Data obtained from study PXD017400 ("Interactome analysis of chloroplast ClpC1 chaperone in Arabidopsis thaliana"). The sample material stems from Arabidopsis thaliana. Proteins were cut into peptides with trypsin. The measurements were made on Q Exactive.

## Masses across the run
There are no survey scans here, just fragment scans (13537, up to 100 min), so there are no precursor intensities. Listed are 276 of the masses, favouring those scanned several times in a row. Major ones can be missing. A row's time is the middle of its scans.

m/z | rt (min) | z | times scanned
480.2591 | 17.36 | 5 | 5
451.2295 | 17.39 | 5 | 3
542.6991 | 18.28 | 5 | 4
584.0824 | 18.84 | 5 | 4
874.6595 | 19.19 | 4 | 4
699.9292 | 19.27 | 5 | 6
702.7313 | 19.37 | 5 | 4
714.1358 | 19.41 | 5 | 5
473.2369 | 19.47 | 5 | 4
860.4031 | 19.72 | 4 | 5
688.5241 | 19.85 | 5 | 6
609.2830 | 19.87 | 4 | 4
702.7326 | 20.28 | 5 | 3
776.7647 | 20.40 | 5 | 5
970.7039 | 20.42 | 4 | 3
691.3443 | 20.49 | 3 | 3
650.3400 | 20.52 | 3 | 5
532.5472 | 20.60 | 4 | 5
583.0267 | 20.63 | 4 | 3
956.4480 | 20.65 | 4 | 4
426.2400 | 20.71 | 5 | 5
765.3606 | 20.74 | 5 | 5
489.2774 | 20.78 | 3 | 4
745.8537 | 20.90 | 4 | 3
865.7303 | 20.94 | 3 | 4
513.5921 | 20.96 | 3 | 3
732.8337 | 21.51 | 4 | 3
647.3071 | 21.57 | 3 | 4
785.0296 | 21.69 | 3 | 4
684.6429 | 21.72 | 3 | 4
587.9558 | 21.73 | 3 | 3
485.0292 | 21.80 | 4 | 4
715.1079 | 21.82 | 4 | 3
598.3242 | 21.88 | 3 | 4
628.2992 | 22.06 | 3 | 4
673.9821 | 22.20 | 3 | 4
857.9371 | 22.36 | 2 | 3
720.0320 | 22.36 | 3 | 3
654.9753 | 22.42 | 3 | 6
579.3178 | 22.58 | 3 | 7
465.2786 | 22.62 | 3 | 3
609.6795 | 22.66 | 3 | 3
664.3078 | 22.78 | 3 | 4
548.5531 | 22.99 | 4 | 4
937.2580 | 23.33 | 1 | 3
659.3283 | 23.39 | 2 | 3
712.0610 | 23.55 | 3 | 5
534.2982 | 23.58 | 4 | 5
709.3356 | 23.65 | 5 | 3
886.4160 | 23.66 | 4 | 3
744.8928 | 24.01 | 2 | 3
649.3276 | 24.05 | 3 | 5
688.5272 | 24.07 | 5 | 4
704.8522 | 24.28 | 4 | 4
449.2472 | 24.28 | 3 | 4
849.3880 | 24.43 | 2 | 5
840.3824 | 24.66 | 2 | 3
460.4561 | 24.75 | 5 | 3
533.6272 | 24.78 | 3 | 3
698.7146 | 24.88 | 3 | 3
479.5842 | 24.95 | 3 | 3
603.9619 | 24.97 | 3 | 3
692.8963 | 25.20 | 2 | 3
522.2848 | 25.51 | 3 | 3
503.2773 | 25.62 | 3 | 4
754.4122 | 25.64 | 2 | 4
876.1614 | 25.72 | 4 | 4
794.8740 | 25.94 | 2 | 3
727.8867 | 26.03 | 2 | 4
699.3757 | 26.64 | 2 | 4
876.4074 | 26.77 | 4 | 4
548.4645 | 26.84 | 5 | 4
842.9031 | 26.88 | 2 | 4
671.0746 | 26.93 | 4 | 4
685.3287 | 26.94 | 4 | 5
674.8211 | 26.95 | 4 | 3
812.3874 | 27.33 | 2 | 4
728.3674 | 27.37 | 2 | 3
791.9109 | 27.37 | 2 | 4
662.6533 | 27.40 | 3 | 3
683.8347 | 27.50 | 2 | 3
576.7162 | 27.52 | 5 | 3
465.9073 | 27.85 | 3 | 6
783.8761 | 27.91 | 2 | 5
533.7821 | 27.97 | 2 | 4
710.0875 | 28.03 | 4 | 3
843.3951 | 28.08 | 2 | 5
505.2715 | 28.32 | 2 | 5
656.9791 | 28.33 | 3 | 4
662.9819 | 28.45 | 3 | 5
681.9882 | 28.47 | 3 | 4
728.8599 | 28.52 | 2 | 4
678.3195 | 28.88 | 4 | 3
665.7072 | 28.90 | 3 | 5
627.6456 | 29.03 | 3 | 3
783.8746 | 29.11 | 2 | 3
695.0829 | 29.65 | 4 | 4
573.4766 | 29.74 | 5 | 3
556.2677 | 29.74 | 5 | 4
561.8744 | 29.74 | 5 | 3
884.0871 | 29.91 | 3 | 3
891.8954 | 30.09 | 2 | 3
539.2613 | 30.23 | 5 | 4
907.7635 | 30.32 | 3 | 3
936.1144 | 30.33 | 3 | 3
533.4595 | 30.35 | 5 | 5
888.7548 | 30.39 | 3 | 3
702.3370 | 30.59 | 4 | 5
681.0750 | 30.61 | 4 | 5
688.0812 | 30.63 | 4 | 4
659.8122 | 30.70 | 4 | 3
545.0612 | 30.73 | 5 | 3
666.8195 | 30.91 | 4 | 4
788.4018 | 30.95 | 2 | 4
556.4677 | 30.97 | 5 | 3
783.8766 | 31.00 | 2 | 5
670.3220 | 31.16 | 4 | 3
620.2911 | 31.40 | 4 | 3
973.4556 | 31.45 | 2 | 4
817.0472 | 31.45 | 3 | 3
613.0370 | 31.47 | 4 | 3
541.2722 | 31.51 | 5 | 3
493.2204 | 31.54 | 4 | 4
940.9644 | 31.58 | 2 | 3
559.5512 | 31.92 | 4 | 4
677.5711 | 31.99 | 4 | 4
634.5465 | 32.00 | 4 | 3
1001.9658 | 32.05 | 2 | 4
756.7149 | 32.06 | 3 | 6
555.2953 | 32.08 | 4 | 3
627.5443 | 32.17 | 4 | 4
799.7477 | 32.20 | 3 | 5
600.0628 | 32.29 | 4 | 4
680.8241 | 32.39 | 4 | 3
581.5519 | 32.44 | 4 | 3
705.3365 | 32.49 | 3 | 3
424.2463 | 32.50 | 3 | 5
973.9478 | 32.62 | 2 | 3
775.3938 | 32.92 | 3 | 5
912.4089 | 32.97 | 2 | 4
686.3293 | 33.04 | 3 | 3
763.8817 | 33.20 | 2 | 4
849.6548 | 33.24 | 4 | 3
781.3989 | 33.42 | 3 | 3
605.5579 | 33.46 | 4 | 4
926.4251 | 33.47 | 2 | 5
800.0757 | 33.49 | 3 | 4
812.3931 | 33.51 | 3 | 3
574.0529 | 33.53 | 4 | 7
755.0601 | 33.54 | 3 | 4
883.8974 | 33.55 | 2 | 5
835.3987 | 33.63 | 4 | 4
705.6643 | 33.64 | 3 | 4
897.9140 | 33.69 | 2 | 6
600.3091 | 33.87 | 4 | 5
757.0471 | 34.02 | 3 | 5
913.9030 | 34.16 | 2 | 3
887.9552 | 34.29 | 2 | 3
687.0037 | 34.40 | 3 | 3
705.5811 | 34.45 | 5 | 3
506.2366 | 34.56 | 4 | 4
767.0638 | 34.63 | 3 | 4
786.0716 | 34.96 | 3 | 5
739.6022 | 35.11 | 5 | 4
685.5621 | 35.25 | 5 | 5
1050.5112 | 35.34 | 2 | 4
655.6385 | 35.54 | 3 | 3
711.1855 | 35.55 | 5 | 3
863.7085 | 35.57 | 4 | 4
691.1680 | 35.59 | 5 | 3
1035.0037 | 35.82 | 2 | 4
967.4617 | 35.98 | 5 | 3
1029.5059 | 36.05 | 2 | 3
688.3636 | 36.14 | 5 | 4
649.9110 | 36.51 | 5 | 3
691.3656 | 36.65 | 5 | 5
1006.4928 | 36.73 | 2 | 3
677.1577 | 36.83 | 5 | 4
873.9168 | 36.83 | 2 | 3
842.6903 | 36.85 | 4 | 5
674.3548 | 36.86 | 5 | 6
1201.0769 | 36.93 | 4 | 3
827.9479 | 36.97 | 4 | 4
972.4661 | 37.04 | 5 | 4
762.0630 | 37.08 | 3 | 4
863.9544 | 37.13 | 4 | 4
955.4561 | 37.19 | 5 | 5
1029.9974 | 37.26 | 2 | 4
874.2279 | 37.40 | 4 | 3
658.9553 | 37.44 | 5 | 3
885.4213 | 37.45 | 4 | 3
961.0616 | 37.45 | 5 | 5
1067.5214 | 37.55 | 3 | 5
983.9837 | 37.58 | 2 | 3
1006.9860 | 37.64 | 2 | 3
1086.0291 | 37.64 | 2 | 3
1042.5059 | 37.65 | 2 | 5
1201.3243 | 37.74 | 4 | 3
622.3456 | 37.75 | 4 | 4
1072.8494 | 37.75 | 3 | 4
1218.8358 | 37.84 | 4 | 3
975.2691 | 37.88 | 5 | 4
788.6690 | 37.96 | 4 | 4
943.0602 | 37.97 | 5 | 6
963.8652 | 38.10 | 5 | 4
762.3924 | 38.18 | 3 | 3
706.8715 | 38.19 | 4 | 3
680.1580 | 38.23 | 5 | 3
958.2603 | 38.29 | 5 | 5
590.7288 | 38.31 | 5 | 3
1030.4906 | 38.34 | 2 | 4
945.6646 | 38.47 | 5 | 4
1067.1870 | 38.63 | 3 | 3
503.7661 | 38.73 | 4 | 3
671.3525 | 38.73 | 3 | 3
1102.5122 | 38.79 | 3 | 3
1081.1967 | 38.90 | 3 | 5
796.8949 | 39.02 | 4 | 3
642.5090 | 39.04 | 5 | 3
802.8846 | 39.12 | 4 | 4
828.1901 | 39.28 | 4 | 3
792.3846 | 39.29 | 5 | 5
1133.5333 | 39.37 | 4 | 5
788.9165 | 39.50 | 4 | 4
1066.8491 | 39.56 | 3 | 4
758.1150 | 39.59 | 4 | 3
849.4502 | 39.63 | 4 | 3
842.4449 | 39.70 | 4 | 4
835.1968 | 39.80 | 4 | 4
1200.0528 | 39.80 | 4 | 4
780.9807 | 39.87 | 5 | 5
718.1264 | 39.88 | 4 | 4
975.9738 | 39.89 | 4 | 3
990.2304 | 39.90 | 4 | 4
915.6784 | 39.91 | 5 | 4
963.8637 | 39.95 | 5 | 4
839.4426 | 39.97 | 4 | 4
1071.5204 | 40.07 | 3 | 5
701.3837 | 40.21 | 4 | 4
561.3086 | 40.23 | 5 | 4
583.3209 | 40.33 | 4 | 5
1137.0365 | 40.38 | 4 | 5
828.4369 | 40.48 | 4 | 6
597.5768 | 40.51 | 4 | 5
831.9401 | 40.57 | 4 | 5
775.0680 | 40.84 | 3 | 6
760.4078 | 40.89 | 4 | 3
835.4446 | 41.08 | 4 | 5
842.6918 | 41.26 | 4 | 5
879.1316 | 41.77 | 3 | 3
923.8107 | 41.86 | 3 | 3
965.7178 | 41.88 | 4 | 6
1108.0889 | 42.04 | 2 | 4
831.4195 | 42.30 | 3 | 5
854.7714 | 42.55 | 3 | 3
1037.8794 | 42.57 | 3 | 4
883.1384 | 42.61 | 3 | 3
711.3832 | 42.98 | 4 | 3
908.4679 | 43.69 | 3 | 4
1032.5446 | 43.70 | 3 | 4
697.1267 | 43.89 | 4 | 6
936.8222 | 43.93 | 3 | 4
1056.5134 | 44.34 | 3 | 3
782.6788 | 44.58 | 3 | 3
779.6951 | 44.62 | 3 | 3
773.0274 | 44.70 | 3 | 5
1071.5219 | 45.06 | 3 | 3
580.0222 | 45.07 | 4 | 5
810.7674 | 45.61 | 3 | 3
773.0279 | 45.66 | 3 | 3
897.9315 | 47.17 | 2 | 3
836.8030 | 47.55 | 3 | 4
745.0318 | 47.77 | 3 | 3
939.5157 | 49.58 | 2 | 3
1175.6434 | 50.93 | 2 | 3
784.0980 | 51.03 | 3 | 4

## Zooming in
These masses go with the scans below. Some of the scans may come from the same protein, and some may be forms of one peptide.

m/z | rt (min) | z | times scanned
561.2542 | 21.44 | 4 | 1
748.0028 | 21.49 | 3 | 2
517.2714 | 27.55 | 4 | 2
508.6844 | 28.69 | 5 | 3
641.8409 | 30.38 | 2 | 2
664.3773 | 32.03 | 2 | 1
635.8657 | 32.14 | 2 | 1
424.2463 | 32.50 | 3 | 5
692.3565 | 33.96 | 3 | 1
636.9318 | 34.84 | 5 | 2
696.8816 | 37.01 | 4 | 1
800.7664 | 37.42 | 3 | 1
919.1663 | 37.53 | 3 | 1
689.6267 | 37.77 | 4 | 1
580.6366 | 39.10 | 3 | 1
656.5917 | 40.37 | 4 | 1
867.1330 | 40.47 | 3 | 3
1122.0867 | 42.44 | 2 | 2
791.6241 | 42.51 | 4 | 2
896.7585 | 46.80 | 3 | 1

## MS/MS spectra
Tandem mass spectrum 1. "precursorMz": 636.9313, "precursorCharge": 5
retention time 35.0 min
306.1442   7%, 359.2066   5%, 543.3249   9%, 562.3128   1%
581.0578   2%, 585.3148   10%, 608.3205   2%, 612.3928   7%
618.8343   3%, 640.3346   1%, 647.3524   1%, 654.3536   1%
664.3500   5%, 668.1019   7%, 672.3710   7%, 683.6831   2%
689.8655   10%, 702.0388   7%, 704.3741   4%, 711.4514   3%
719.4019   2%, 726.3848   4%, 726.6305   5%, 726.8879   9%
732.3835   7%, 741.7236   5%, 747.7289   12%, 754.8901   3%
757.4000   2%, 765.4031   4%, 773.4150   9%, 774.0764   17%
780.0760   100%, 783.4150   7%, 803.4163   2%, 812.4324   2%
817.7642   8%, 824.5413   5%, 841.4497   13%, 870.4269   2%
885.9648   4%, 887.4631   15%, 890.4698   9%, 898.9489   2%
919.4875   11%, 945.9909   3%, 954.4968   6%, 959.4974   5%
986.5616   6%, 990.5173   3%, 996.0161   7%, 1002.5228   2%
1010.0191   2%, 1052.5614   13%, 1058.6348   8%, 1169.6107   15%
Ranking:
- [+57.0215]-TAFSFALPHIMGWNRLTGHVNTEALPSR (prob. 10%)
- TAFSFALPHIMGWNRLTGH[+57.0215]VNTEALPSR (prob. 10%)
- TAFSFALPHIM[+57.0215]GWNRLTGHVNTEALPSR (prob. 5%)
- TAFSFALPH[+57.0215]IMGWNRLTGHVNTEALPSR (prob. 5%)
- something unlisted (prob. 70%)
Same sequence; the site is what is uncertain.
Protein: Single-stranded DNA-binding protein WHY2, mitochondrial (WHY2, Q8VYF7), if the peptide is right
Peak annotations (best match): y3 359.2066 | y5 543.3249 | y6-H2O 654.3536 | y6 672.3710 | b19+++ 732.3835 | b20+++ 765.4031 | y7 773.4150 | b21+++ 803.4163 | y8-NH3 870.4269 | y8 887.4631 | y17-NH3++ 945.9909 | y17++ 954.4968

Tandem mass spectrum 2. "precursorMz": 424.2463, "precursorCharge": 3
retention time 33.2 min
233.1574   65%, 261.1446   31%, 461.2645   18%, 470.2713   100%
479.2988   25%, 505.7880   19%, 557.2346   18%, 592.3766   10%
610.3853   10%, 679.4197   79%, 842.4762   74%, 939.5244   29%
Ranking:
- LFAPYSIFKGK (prob. 99%)
Protein: Single-stranded DNA-binding protein WHY2, mitochondrial (WHY2, Q8VYF7)
Peak annotations: y8-H2O++ 461.2645 | y8++ 470.2713 | y4 479.2988 | y9++ 505.7880 | y5 592.3766 | y6 679.4197 | y7 842.4762 | y8 939.5244

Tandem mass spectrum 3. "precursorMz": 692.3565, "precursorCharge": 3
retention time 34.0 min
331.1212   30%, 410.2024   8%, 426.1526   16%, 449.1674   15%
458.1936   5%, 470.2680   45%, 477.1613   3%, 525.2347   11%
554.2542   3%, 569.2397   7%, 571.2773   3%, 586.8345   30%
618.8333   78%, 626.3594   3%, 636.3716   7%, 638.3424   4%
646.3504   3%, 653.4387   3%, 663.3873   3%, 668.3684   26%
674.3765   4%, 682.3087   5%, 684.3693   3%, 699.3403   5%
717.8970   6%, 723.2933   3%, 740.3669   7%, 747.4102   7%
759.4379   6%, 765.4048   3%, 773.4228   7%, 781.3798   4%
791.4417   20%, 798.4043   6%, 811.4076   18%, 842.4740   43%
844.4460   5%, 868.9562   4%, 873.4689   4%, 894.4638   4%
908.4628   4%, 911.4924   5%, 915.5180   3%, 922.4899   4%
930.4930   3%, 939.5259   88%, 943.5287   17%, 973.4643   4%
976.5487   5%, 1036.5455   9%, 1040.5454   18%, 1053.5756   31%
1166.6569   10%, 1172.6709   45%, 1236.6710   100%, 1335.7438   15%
Ranking:
- TNDYFVVPVTKAEFAVM[+15.9949]K (prob. 99%)
Protein: Single-stranded DNA-binding protein WHY2, mitochondrial (WHY2, Q8VYF7)
Peak annotations: b3 331.1212 | b4-NH3 477.1613 | int(DYFV) 525.2347 | y11-CH4SO++ 586.8345 | y11++ 618.8333 | y12-CH4SO++ 636.3716 | y12++ 668.3684 | y13++ 717.8970 | b6-NH3 723.2933 | y6 740.3669 | y7-CH4SO 747.4102 | y14-CH4SO++ 759.4379 | y14++ 791.4417 | y7 811.4076 | y16++ 930.4930 | y9-CH4SO 976.5487 | y9 1040.5454 | y11-CH4SO 1172.6709 | y11 1236.6710 | y12 1335.7438
Another precursor seems to contribute: VLQNDIDLLNPPAELEKR, 3+, precursor 693.05. Ions: b7 798.4043 | y7 842.4740 | b8 911.4924 | y8 939.5259 | y9 1053.5756 | y10 1166.6569

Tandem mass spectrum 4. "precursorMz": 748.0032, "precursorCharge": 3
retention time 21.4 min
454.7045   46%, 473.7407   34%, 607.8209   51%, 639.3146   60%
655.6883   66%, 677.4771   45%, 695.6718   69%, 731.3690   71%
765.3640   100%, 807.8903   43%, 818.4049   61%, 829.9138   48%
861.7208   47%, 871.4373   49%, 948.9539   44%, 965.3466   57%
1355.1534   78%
Ranking:
- DSSEFFHDPSM[+15.9949]KSSNAGQVR (prob. 60%)
- something unlisted (prob. 40%)
Protein: Single-stranded DNA-binding protein WHY2, mitochondrial (WHY2, Q8VYF7), if the peptide is right
Peak annotations: y12++ 639.3146 | y7 731.3690 | y14++ 765.3640 | y8 818.4049 | b8 965.3466

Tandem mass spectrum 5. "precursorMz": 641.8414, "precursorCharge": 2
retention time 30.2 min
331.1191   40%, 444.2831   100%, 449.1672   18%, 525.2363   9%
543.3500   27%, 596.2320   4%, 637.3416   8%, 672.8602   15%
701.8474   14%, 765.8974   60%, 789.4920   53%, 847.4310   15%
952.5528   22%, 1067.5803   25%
Ranking:
- TNDYFVVPVTK (prob. 99%)
Protein: Single-stranded DNA-binding protein WHY2, mitochondrial (WHY2, Q8VYF7)
Peak annotations: y4 444.2831 | int(DYFV) 525.2363 | y5 543.3500 | y7 789.4920 | y8 952.5528 | y9 1067.5803

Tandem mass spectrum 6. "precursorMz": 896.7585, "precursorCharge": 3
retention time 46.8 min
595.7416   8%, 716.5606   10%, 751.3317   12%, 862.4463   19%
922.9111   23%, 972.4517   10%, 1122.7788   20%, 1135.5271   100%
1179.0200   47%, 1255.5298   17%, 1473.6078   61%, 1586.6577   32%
Ranking:
- FALSPTEVGSLISMGSKDSSEFFHD (prob. 60%)
- something unlisted (prob. 40%)
Protein: Single-stranded DNA-binding protein WHY2, mitochondrial (WHY2, Q8VYF7), if the peptide is right
Peak annotations: y21++ 1135.5271 | y22++ 1179.0200 | y11 1255.5298 | y13 1473.6078

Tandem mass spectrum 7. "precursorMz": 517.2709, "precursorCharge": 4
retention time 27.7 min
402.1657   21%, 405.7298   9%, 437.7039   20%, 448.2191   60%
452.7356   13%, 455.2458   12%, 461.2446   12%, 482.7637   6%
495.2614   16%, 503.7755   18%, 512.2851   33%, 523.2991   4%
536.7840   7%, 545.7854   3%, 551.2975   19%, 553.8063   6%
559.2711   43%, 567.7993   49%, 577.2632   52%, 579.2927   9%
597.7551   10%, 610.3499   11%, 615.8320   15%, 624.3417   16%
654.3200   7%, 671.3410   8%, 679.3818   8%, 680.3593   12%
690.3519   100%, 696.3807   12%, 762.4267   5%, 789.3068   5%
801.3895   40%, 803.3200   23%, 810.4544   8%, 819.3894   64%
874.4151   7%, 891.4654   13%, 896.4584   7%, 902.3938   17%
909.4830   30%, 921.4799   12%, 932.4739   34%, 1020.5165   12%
Ranking:
- NVSHLKTEPQLELEWDK (prob. 99%)
Protein: Single-stranded DNA-binding protein WHY2, mitochondrial (WHY2, Q8VYF7)
Peak annotations: y3 448.2191 | b8++ 455.2458 | b9-NH3++ 495.2614 | b9++ 503.7755 | a5 523.2991 | b5 551.2975 | b10++ 567.7993 | y4 577.2632 | y9++ 579.2927 | b11-NH3++ 615.8320 | b11++ 624.3417 | b6 679.3818 | b12-NH3++ 680.3593 | y5 690.3519 | b7-H2O 762.4267 | y6-H2O 801.3895 | y6 819.3894 | b8-H2O 891.4654 | b8 909.4830 | y7 932.4739

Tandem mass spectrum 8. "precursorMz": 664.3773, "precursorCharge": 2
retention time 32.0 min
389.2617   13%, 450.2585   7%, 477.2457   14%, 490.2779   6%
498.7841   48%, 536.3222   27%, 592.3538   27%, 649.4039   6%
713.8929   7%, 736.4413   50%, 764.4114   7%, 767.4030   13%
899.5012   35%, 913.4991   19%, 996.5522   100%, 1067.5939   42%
Against scan 2, the neutral mass is about 57.02 Da heavier. Shifted by that mass: that scan's y4 to 536.3222, y5 to 649.4039, y6 to 736.4413, y7 to 899.5012, y8 to 996.5522.
Ranking:
- LFAPYSIFK[+57.0215]GK (prob. 65%)
- LFAPYSIFKGK[+57.0215] (prob. 5%)
- something unlisted (prob. 30%)
Same sequence; the site is what is uncertain.
Protein: Single-stranded DNA-binding protein WHY2, mitochondrial (WHY2, Q8VYF7), if the peptide is right
Peak annotations (best match): y7++ 450.2585 | y8-NH3++ 490.2779 | y8++ 498.7841 | y4 536.3222 | y5 649.4039 | y6 736.4413 | y7 899.5012 | y8 996.5522 | y9 1067.5939

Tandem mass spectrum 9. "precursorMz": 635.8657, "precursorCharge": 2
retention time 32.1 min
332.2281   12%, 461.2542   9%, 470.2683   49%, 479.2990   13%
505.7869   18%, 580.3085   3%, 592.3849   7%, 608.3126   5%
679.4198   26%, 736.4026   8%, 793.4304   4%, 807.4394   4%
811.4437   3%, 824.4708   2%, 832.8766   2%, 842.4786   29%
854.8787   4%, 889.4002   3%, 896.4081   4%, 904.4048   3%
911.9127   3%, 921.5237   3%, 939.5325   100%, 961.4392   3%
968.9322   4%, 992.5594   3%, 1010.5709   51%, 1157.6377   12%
Same neutral mass as scan 2, in a different charge state. Recurring here: scan 2's y4, y5, y6, y7, y8, y8++ and y9++.
Ranking:
- LFAPYSIFKGK (prob. 99%)
Protein: Single-stranded DNA-binding protein WHY2, mitochondrial (WHY2, Q8VYF7)
Peak annotations: y3 332.2281 | y8++ 470.2683 | y4 479.2990 | y9++ 505.7869 | y5 592.3849 | int(PYSIF) 608.3126 | y6 679.4198 | int(PYSIFK) 736.4026 | y7-H2O 824.4708 | y7 842.4786 | y8-H2O 921.5237 | y8 939.5325 | y9-H2O 992.5594 | y9 1010.5709 | y10 1157.6377

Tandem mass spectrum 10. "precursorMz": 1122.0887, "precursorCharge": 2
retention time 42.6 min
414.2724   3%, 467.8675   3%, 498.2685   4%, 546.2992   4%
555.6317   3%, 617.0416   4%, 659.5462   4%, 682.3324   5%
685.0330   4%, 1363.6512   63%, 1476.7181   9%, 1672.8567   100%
Ranking:
- AALSVEPVLPS[+27.9949]FTEIDSGNLR (prob. 20%)
- AALSVEPVLPSFT[+27.9949]EIDSGNLR (prob. 15%)
- something unlisted (prob. 65%)
Same sequence; the site is what is uncertain.
Protein: Single-stranded DNA-binding protein WHY2, mitochondrial (WHY2, Q8VYF7), if the peptide is right
Peak annotations (best match): y5 546.2992 | y12++ 682.3324 | y12 1363.6512 | y13 1476.7181 | y15 1672.8567

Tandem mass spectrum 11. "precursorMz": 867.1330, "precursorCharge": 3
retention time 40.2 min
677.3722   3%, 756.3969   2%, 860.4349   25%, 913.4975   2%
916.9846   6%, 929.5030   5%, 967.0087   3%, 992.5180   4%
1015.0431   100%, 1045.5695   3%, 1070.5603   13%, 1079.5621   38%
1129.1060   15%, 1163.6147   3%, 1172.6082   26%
Ranking:
- AALSVEPVLPSFTEIDSGNLRIDR (prob. 90%)
Protein: Single-stranded DNA-binding protein WHY2, mitochondrial (WHY2, Q8VYF7)
Peak annotations: y15++ 860.4349 | y8-NH3 913.4975 | y16++ 916.9846 | y18++ 1015.0431 | y19-H2O++ 1070.5603 | y19++ 1079.5621 | y20++ 1129.1060 | y21-H2O++ 1163.6147 | y21++ 1172.6082

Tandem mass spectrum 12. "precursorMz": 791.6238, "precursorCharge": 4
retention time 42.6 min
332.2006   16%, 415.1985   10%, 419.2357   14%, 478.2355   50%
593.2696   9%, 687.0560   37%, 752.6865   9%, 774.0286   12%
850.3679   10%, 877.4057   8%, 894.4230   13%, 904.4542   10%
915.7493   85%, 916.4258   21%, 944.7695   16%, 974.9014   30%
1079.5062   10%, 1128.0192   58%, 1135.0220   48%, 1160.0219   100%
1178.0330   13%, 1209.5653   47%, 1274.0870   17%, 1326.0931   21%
Ranking:
- FALSPTEVGSLISM[+15.9949]GSKDSSEFFHDPSM[+15.9949]K (prob. 90%)
Protein: Single-stranded DNA-binding protein WHY2, mitochondrial (WHY2, Q8VYF7)
Peak annotations: b3 332.2006 | b4 419.2357 | y4 478.2355 | y5 593.2696 | y7 877.4057 | y25+++ 915.7493 | y26+++ 944.7695 | y17++ 974.9014 | y19-NH3++ 1079.5062 | b22-H2O++ 1135.0220 | y21++ 1160.0219 | y22++ 1209.5653 | y23++ 1274.0870

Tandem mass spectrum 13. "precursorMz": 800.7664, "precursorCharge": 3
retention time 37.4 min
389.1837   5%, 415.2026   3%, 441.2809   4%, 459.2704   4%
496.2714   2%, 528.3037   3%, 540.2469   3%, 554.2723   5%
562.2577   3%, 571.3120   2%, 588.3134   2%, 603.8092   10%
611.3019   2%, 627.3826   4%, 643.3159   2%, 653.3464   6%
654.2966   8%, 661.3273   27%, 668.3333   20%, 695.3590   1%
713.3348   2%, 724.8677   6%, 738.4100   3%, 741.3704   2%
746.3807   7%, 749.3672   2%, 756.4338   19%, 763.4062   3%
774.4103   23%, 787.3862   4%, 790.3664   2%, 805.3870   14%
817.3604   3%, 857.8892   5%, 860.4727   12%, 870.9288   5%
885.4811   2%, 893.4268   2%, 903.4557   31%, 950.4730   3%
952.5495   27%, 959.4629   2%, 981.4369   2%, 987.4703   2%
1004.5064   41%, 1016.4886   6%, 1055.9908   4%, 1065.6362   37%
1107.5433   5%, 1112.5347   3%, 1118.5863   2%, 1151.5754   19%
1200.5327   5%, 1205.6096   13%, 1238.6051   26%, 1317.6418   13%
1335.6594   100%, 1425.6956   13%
Ranking:
- GKAALSVEPVLPSFTEIDSGNLR (prob. 99%)
Protein: Single-stranded DNA-binding protein WHY2, mitochondrial (WHY2, Q8VYF7)
Peak annotations: b5 441.2809 | y4 459.2704 | y11-NH3++ 611.3019 | b7 627.3826 | y6-H2O 643.3159 | y6 661.3273 | y12++ 668.3333 | y13++ 724.8677 | b8-H2O 738.4100 | b8 756.4338 | y7 774.4103 | y8 903.4557 | b10 952.5495 | y9-NH3 987.4703 | y9 1004.5064 | b11 1065.6362 | y10 1151.5754 | y11 1238.6051 | y12-H2O 1317.6418 | y12 1335.6594

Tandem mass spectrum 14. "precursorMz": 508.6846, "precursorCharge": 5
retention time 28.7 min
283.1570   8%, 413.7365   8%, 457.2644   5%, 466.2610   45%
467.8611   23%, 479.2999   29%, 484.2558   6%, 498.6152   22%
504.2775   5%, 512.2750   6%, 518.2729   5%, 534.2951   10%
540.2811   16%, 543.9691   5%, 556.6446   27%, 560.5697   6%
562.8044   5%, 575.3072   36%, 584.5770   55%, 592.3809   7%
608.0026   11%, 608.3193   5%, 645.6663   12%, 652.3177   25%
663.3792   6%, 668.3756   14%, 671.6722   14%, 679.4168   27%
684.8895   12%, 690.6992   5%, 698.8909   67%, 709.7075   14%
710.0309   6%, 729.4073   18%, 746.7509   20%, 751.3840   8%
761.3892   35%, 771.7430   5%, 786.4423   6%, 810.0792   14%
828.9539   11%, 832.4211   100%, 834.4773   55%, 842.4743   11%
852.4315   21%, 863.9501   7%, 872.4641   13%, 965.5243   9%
Relative to scan 2, the neutral mass is about 1268.67 Da heavier. Shared peaks include that scan's y4, y5, y6 and y7.
Ranking:
- GFPGKDAAKPSGRLFAPYSIFKGK (prob. 90%)
Protein: Single-stranded DNA-binding protein WHY2, mitochondrial (WHY2, Q8VYF7)
Peak annotations: y4 479.2999 | b16+++ 534.2951 | int(PGKDAA) 540.2811 | y15+++ 556.6446 | y5 592.3809 | y6 679.4168 | y21+++ 746.7509 | y15++ 834.4773 | y7 842.4743 | b9 872.4641

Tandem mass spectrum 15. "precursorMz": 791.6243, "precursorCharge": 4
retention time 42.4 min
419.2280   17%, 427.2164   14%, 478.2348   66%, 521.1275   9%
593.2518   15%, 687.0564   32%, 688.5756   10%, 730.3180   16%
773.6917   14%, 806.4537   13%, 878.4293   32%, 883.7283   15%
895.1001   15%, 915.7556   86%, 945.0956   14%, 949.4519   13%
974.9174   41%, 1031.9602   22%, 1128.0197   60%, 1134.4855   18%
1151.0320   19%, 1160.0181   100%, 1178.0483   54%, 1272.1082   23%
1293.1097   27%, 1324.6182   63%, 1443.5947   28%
Same precursor as scan 12 and at about the same time. Recurring here: scan 12's b4, y4, y17++, y21++ and y25+++.
Ranking:
- FALSPTEVGSLISM[+15.9949]GSKDSSEFFHDPSM[+15.9949]K (prob. 90%)
Protein: Single-stranded DNA-binding protein WHY2, mitochondrial (WHY2, Q8VYF7)
Peak annotations: b4 419.2280 | y4 478.2348 | y5 593.2518 | y6 730.3180 | y21+++ 773.6917 | y25+++ 915.7556 | y17++ 974.9174 | y21-CH4SO++ 1128.0197 | y21-H2O++ 1151.0320 | y21++ 1160.0181 | y24++ 1324.6182

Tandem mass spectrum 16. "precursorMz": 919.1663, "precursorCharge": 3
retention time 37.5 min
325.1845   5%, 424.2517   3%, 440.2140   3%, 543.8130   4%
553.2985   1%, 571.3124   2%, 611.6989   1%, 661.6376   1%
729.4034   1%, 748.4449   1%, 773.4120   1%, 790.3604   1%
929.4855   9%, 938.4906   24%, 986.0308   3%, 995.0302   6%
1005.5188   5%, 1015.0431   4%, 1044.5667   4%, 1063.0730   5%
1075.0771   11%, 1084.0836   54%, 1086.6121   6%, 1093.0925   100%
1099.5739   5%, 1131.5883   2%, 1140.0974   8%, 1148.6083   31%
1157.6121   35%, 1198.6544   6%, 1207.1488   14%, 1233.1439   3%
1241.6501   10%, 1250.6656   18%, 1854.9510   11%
Compared with scan 11, the neutral mass is about 156.10 Da heavier. Moved by the same mass, divided by the ion's charge: scan 11's y15++ to 938.4906 (y16++ here), y16++ to 995.0302 (y17++ here), y18++ to 1093.0925 (y19++ here), y19++ to 1157.6121 (y20++ here), y20++ to 1207.1488 (y21++ here).
Ranking:
- AALSVEPVLPSFTEIDSGNLRIDRR (prob. 90%)
Protein: Single-stranded DNA-binding protein WHY2, mitochondrial (WHY2, Q8VYF7)
Peak annotations: b4-H2O 325.1845 | y9++ 543.8130 | b6-H2O 553.2985 | b6 571.3124 | y16-H2O++ 929.4855 | y16++ 938.4906 | y17-H2O++ 986.0308 | y17++ 995.0302 | y18++ 1044.5667 | y19-H2O++ 1084.0836 | y9 1086.6121 | y19++ 1093.0925 | y20-H2O++ 1148.6083 | y20++ 1157.6121 | y21++ 1207.1488 | y22-H2O++ 1241.6501 | y22++ 1250.6656

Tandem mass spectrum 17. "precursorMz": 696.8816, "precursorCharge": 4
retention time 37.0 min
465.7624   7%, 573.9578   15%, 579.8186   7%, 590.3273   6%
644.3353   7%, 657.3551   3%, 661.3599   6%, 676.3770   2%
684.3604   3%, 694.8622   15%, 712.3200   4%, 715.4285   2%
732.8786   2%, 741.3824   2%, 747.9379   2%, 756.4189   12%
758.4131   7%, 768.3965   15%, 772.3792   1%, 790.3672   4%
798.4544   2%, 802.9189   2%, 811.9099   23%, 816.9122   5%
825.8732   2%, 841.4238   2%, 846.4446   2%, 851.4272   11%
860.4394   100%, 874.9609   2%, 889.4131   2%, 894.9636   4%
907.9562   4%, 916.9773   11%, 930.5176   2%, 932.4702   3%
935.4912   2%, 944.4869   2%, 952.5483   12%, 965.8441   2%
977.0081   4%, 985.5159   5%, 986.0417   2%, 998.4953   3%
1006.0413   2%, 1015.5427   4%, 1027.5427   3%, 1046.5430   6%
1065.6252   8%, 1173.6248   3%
Against scan 13, this peptide measures about 384.22 Da heavier. The peaks in common include that scan's b8, b10 and b11. Shifted by that mass, divided by the ion's charge: scan 13's y12++ to 860.4394 (y15++ here), y13++ to 916.9773 (y16++ here).
Ranking:
- GKAALSVEPVLPSFTEIDSGNLRIDR (prob. 90%)
Protein: Single-stranded DNA-binding protein WHY2, mitochondrial (WHY2, Q8VYF7)
Peak annotations: y8++ 465.7624 | y15+++ 573.9578 | y10++ 579.8186 | y11++ 644.3353 | y12++ 694.8622 | b8 756.4189 | y13++ 768.3965 | y14-H2O++ 802.9189 | y14++ 811.9099 | y15-H2O++ 851.4272 | y15++ 860.4394 | y16-H2O++ 907.9562 | y16++ 916.9773 | y8 930.5176 | b10 952.5483 | y18-H2O++ 1006.0413 | y9-H2O 1027.5427 | b11 1065.6252

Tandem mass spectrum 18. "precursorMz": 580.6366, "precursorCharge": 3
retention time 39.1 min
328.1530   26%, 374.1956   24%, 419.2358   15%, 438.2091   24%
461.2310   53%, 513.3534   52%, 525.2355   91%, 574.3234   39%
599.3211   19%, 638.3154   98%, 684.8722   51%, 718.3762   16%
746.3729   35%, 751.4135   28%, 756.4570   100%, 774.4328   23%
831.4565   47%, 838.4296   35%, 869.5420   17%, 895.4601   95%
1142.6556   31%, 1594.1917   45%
Ranking:
- FALSPTEVGSLISM[+15.9949]GSK (prob. 99%)
Protein: Single-stranded DNA-binding protein WHY2, mitochondrial (WHY2, Q8VYF7)
Peak annotations: int(PTE) 328.1530 | b4 419.2358 | y4 438.2091 | y5 525.2355 | y6-CH4SO 574.3234 | b6-H2O 599.3211 | y6 638.3154 | a7 718.3762 | b7 746.3729 | y7 751.4135 | y9-CH4SO 831.4565 | y8 838.4296 | y9 895.4601

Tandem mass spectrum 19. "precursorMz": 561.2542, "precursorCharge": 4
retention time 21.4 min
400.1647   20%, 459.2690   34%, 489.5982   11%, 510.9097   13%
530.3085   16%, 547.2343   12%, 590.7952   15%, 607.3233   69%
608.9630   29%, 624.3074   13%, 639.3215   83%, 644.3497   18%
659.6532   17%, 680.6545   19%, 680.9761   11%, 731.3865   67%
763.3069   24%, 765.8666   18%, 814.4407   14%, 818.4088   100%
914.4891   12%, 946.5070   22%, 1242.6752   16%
Ranking:
- DSSEFFHDPSM[+15.9949]KSSNAGQVR (prob. 90%)
Protein: Single-stranded DNA-binding protein WHY2, mitochondrial (WHY2, Q8VYF7)
Peak annotations: int(FHD) 400.1647 | y4 459.2690 | y5 530.3085 | int(FFHD) 547.2343 | y11++ 590.7952 | y12-CH4SO++ 607.3233 | y12++ 639.3215 | y6 644.3497 | y18+++ 680.6545 | y7 731.3865 | y8 818.4088 | y9 946.5070

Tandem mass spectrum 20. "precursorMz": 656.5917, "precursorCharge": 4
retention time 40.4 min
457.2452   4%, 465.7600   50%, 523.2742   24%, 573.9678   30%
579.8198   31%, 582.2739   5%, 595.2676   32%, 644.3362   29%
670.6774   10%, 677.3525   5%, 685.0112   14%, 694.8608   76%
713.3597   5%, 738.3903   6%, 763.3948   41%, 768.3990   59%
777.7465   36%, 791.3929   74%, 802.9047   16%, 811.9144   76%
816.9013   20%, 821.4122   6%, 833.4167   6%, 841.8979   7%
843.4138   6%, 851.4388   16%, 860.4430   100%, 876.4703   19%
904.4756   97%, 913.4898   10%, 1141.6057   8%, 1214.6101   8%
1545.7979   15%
Ranking:
- AALSVEPVLPSFTEIDSGNLRIDR plus an aluminium ion in place of three protons (+23.958 Da), site not determined (prob. 40%)
- something unlisted (prob. 60%)
Protein: Single-stranded DNA-binding protein WHY2, mitochondrial (WHY2, Q8VYF7), if the peptide is right
Peak annotations: y8-NH3++ 457.2452 | y8++ 465.7600 | y9++ 523.2742 | y15+++ 573.9678 | y10++ 579.8198 | b6 595.2676 | y11++ 644.3362 | y12++ 694.8608 | a8 763.3948 | y13++ 768.3990 | b8 791.3929 | y14-H2O++ 802.9047 | y14++ 811.9144 | y23+++ 851.4388 | y15++ 860.4430 | b9 904.4756 | y8-NH3 913.4898 | y10-NH3 1141.6057

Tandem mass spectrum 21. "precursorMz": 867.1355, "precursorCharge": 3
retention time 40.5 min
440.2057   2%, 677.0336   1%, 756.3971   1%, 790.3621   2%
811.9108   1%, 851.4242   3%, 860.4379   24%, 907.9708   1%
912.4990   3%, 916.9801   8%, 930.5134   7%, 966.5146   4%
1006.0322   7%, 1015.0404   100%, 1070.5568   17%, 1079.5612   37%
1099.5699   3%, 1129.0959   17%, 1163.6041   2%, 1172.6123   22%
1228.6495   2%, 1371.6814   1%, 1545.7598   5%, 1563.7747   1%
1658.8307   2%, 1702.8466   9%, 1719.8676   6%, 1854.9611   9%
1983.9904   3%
Same precursor as scan 11 and at about the same time. The peaks in common include that scan's y15++, y16++, y18++, y19++, y20++ and y21++.
Ranking:
- AALSVEPVLPSFTEIDSGNLRIDR (prob. 90%)
Protein: Single-stranded DNA-binding protein WHY2, mitochondrial (WHY2, Q8VYF7)
Peak annotations: y14++ 811.9108 | y15-H2O++ 851.4242 | y15++ 860.4379 | y16-H2O++ 907.9708 | y8-H2O 912.4990 | y16++ 916.9801 | y8 930.5134 | y17++ 966.5146 | y18-H2O++ 1006.0322 | y18++ 1015.0404 | y19-H2O++ 1070.5568 | y19++ 1079.5612 | y20++ 1129.0959 | y21-H2O++ 1163.6041 | y21++ 1172.6123 | y12-NH3 1371.6814 | y15-NH3 1702.8466 | y15 1719.8676

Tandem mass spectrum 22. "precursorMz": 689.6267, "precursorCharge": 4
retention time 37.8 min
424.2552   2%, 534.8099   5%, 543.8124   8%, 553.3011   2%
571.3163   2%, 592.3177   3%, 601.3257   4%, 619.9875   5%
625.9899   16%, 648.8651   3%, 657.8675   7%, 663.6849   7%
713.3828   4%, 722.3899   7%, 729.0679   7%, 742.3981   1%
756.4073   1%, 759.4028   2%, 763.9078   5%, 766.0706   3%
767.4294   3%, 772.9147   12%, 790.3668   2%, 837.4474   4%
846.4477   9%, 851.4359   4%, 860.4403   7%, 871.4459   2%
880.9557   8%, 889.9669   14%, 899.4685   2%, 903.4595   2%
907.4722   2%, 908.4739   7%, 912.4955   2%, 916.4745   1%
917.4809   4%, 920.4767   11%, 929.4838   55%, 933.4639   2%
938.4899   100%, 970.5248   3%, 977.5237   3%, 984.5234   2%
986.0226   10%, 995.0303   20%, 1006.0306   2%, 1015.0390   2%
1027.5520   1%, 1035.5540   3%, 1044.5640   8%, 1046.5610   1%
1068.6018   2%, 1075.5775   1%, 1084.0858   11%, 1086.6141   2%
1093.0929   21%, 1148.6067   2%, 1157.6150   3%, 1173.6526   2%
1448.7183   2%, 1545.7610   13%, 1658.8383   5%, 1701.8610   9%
Same neutral mass as scan 16, at another charge and at about the same time. Recurring here: scan 16's b6, y9, y9++, y16++, y17++, y18++, y19++ and y20++.
Ranking:
- AALSVEPVLPSFTEIDSGNLRIDRR (prob. 99%)
Protein: Single-stranded DNA-binding protein WHY2, mitochondrial (WHY2, Q8VYF7)
Peak annotations: b5-H2O 424.2552 | y9-H2O++ 534.8099 | y9++ 543.8124 | b6-H2O 553.3011 | b6 571.3163 | y10-H2O++ 592.3177 | y10++ 601.3257 | y16+++ 625.9899 | y11-H2O++ 648.8651 | y11++ 657.8675 | y17+++ 663.6849 | y12-H2O++ 713.3828 | y12++ 722.3899 | y19+++ 729.0679 | y13-H2O++ 763.9078 | b8 767.4294 | y13++ 772.9147 | y14-H2O++ 837.4474 | y14++ 846.4477 | y15-H2O++ 880.9557 | y15++ 889.9669 | y16-H2O++ 929.4838 | y16++ 938.4899 | y17-H2O++ 986.0226 | y17++ 995.0303 | y18-H2O++ 1035.5540 | y18++ 1044.5640 | y9-H2O 1068.6018 | y19-H2O++ 1084.0858 | y9 1086.6141 | y19++ 1093.0929 | y20-H2O++ 1148.6067 | y20++ 1157.6150

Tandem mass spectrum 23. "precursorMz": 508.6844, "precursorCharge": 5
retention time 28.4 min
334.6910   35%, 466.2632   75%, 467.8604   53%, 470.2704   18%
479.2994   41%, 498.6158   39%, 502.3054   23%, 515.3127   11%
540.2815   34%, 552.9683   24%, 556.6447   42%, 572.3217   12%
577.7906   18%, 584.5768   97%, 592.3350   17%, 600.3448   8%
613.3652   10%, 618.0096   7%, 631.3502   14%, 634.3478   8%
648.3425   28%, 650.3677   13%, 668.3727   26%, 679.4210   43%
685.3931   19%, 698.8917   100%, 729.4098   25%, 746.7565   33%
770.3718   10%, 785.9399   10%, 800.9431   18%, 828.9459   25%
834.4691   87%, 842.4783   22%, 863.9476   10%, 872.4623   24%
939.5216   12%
Same precursor as scan 14 and at about the same time. The peaks in common include scan 14's b9, y4, y6, y7, y15++, y15+++ and y21+++.
Ranking:
- GFPGKDAAKPSGRLFAPYSIFKGK (prob. 90%)
Protein: Single-stranded DNA-binding protein WHY2, mitochondrial (WHY2, Q8VYF7)
Peak annotations: y8++ 470.2704 | y4 479.2994 | int(PGKDAA) 540.2815 | y15+++ 556.6447 | y6 679.4210 | y21+++ 746.7565 | y14++ 785.9399 | b16++ 800.9431 | y15++ 834.4691 | y7 842.4783 | b9 872.4623 | y8 939.5216

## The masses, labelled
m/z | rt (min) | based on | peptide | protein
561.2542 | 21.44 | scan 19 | DSSEFFHDPSM[+15.9949]KSSNAGQVR | WHY2
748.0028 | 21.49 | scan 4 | DSSEFFHDPSM[+15.9949]KSSNAGQVR (uncertain) | WHY2, if the peptide is right
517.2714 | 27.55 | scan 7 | NVSHLKTEPQLELEWDK | WHY2
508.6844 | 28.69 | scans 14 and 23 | GFPGKDAAKPSGRLFAPYSIFKGK | WHY2
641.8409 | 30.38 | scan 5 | TNDYFVVPVTK | WHY2
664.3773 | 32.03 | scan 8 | LFAPYSIFK[+57.0215]GK (uncertain) | WHY2, if the peptide is right
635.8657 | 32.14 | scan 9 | LFAPYSIFKGK | WHY2
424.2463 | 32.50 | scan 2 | LFAPYSIFKGK | WHY2
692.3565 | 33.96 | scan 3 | TNDYFVVPVTKAEFAVM[+15.9949]K | WHY2
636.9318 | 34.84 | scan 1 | [+57.0215]-TAFSFALPHIMGWNRLTGHVNTEALPSR (only a guess) | WHY2, if the peptide is right
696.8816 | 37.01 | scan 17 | GKAALSVEPVLPSFTEIDSGNLRIDR | WHY2
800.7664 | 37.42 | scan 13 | GKAALSVEPVLPSFTEIDSGNLR | WHY2
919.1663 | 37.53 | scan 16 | AALSVEPVLPSFTEIDSGNLRIDRR | WHY2
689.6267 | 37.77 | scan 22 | AALSVEPVLPSFTEIDSGNLRIDRR | WHY2
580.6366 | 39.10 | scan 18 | FALSPTEVGSLISM[+15.9949]GSK | WHY2
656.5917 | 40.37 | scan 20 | AALSVEPVLPSFTEIDSGNLRIDR with an aluminium ion in place of three protons (+23.958 Da) (unlocalised) (only a guess) | WHY2, if the peptide is right
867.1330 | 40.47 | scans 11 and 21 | AALSVEPVLPSFTEIDSGNLRIDR | WHY2
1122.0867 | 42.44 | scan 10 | AALSVEPVLPS[+27.9949]FTEIDSGNLR (only a guess) | WHY2, if the peptide is right
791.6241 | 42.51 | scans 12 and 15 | FALSPTEVGSLISM[+15.9949]GSKDSSEFFHDPSM[+15.9949]K | WHY2
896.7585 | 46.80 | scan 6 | FALSPTEVGSLISMGSKDSSEFFHD (uncertain) | WHY2, if the peptide is right

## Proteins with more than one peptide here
- Scans 2, 3, 5, 7, 9, 11, 12, 13, 14, 15, 16, 17, 18, 19, 21, 22 and 23: 12 peptides of Single-stranded DNA-binding protein WHY2, mitochondrial (WHY2, Q8VYF7). These scans cover residues 41-89, 113-149, 176-193 and 222-238 of its 238 residues. Scans 1, 4, 6, 8, 10 and 20 may belong here too.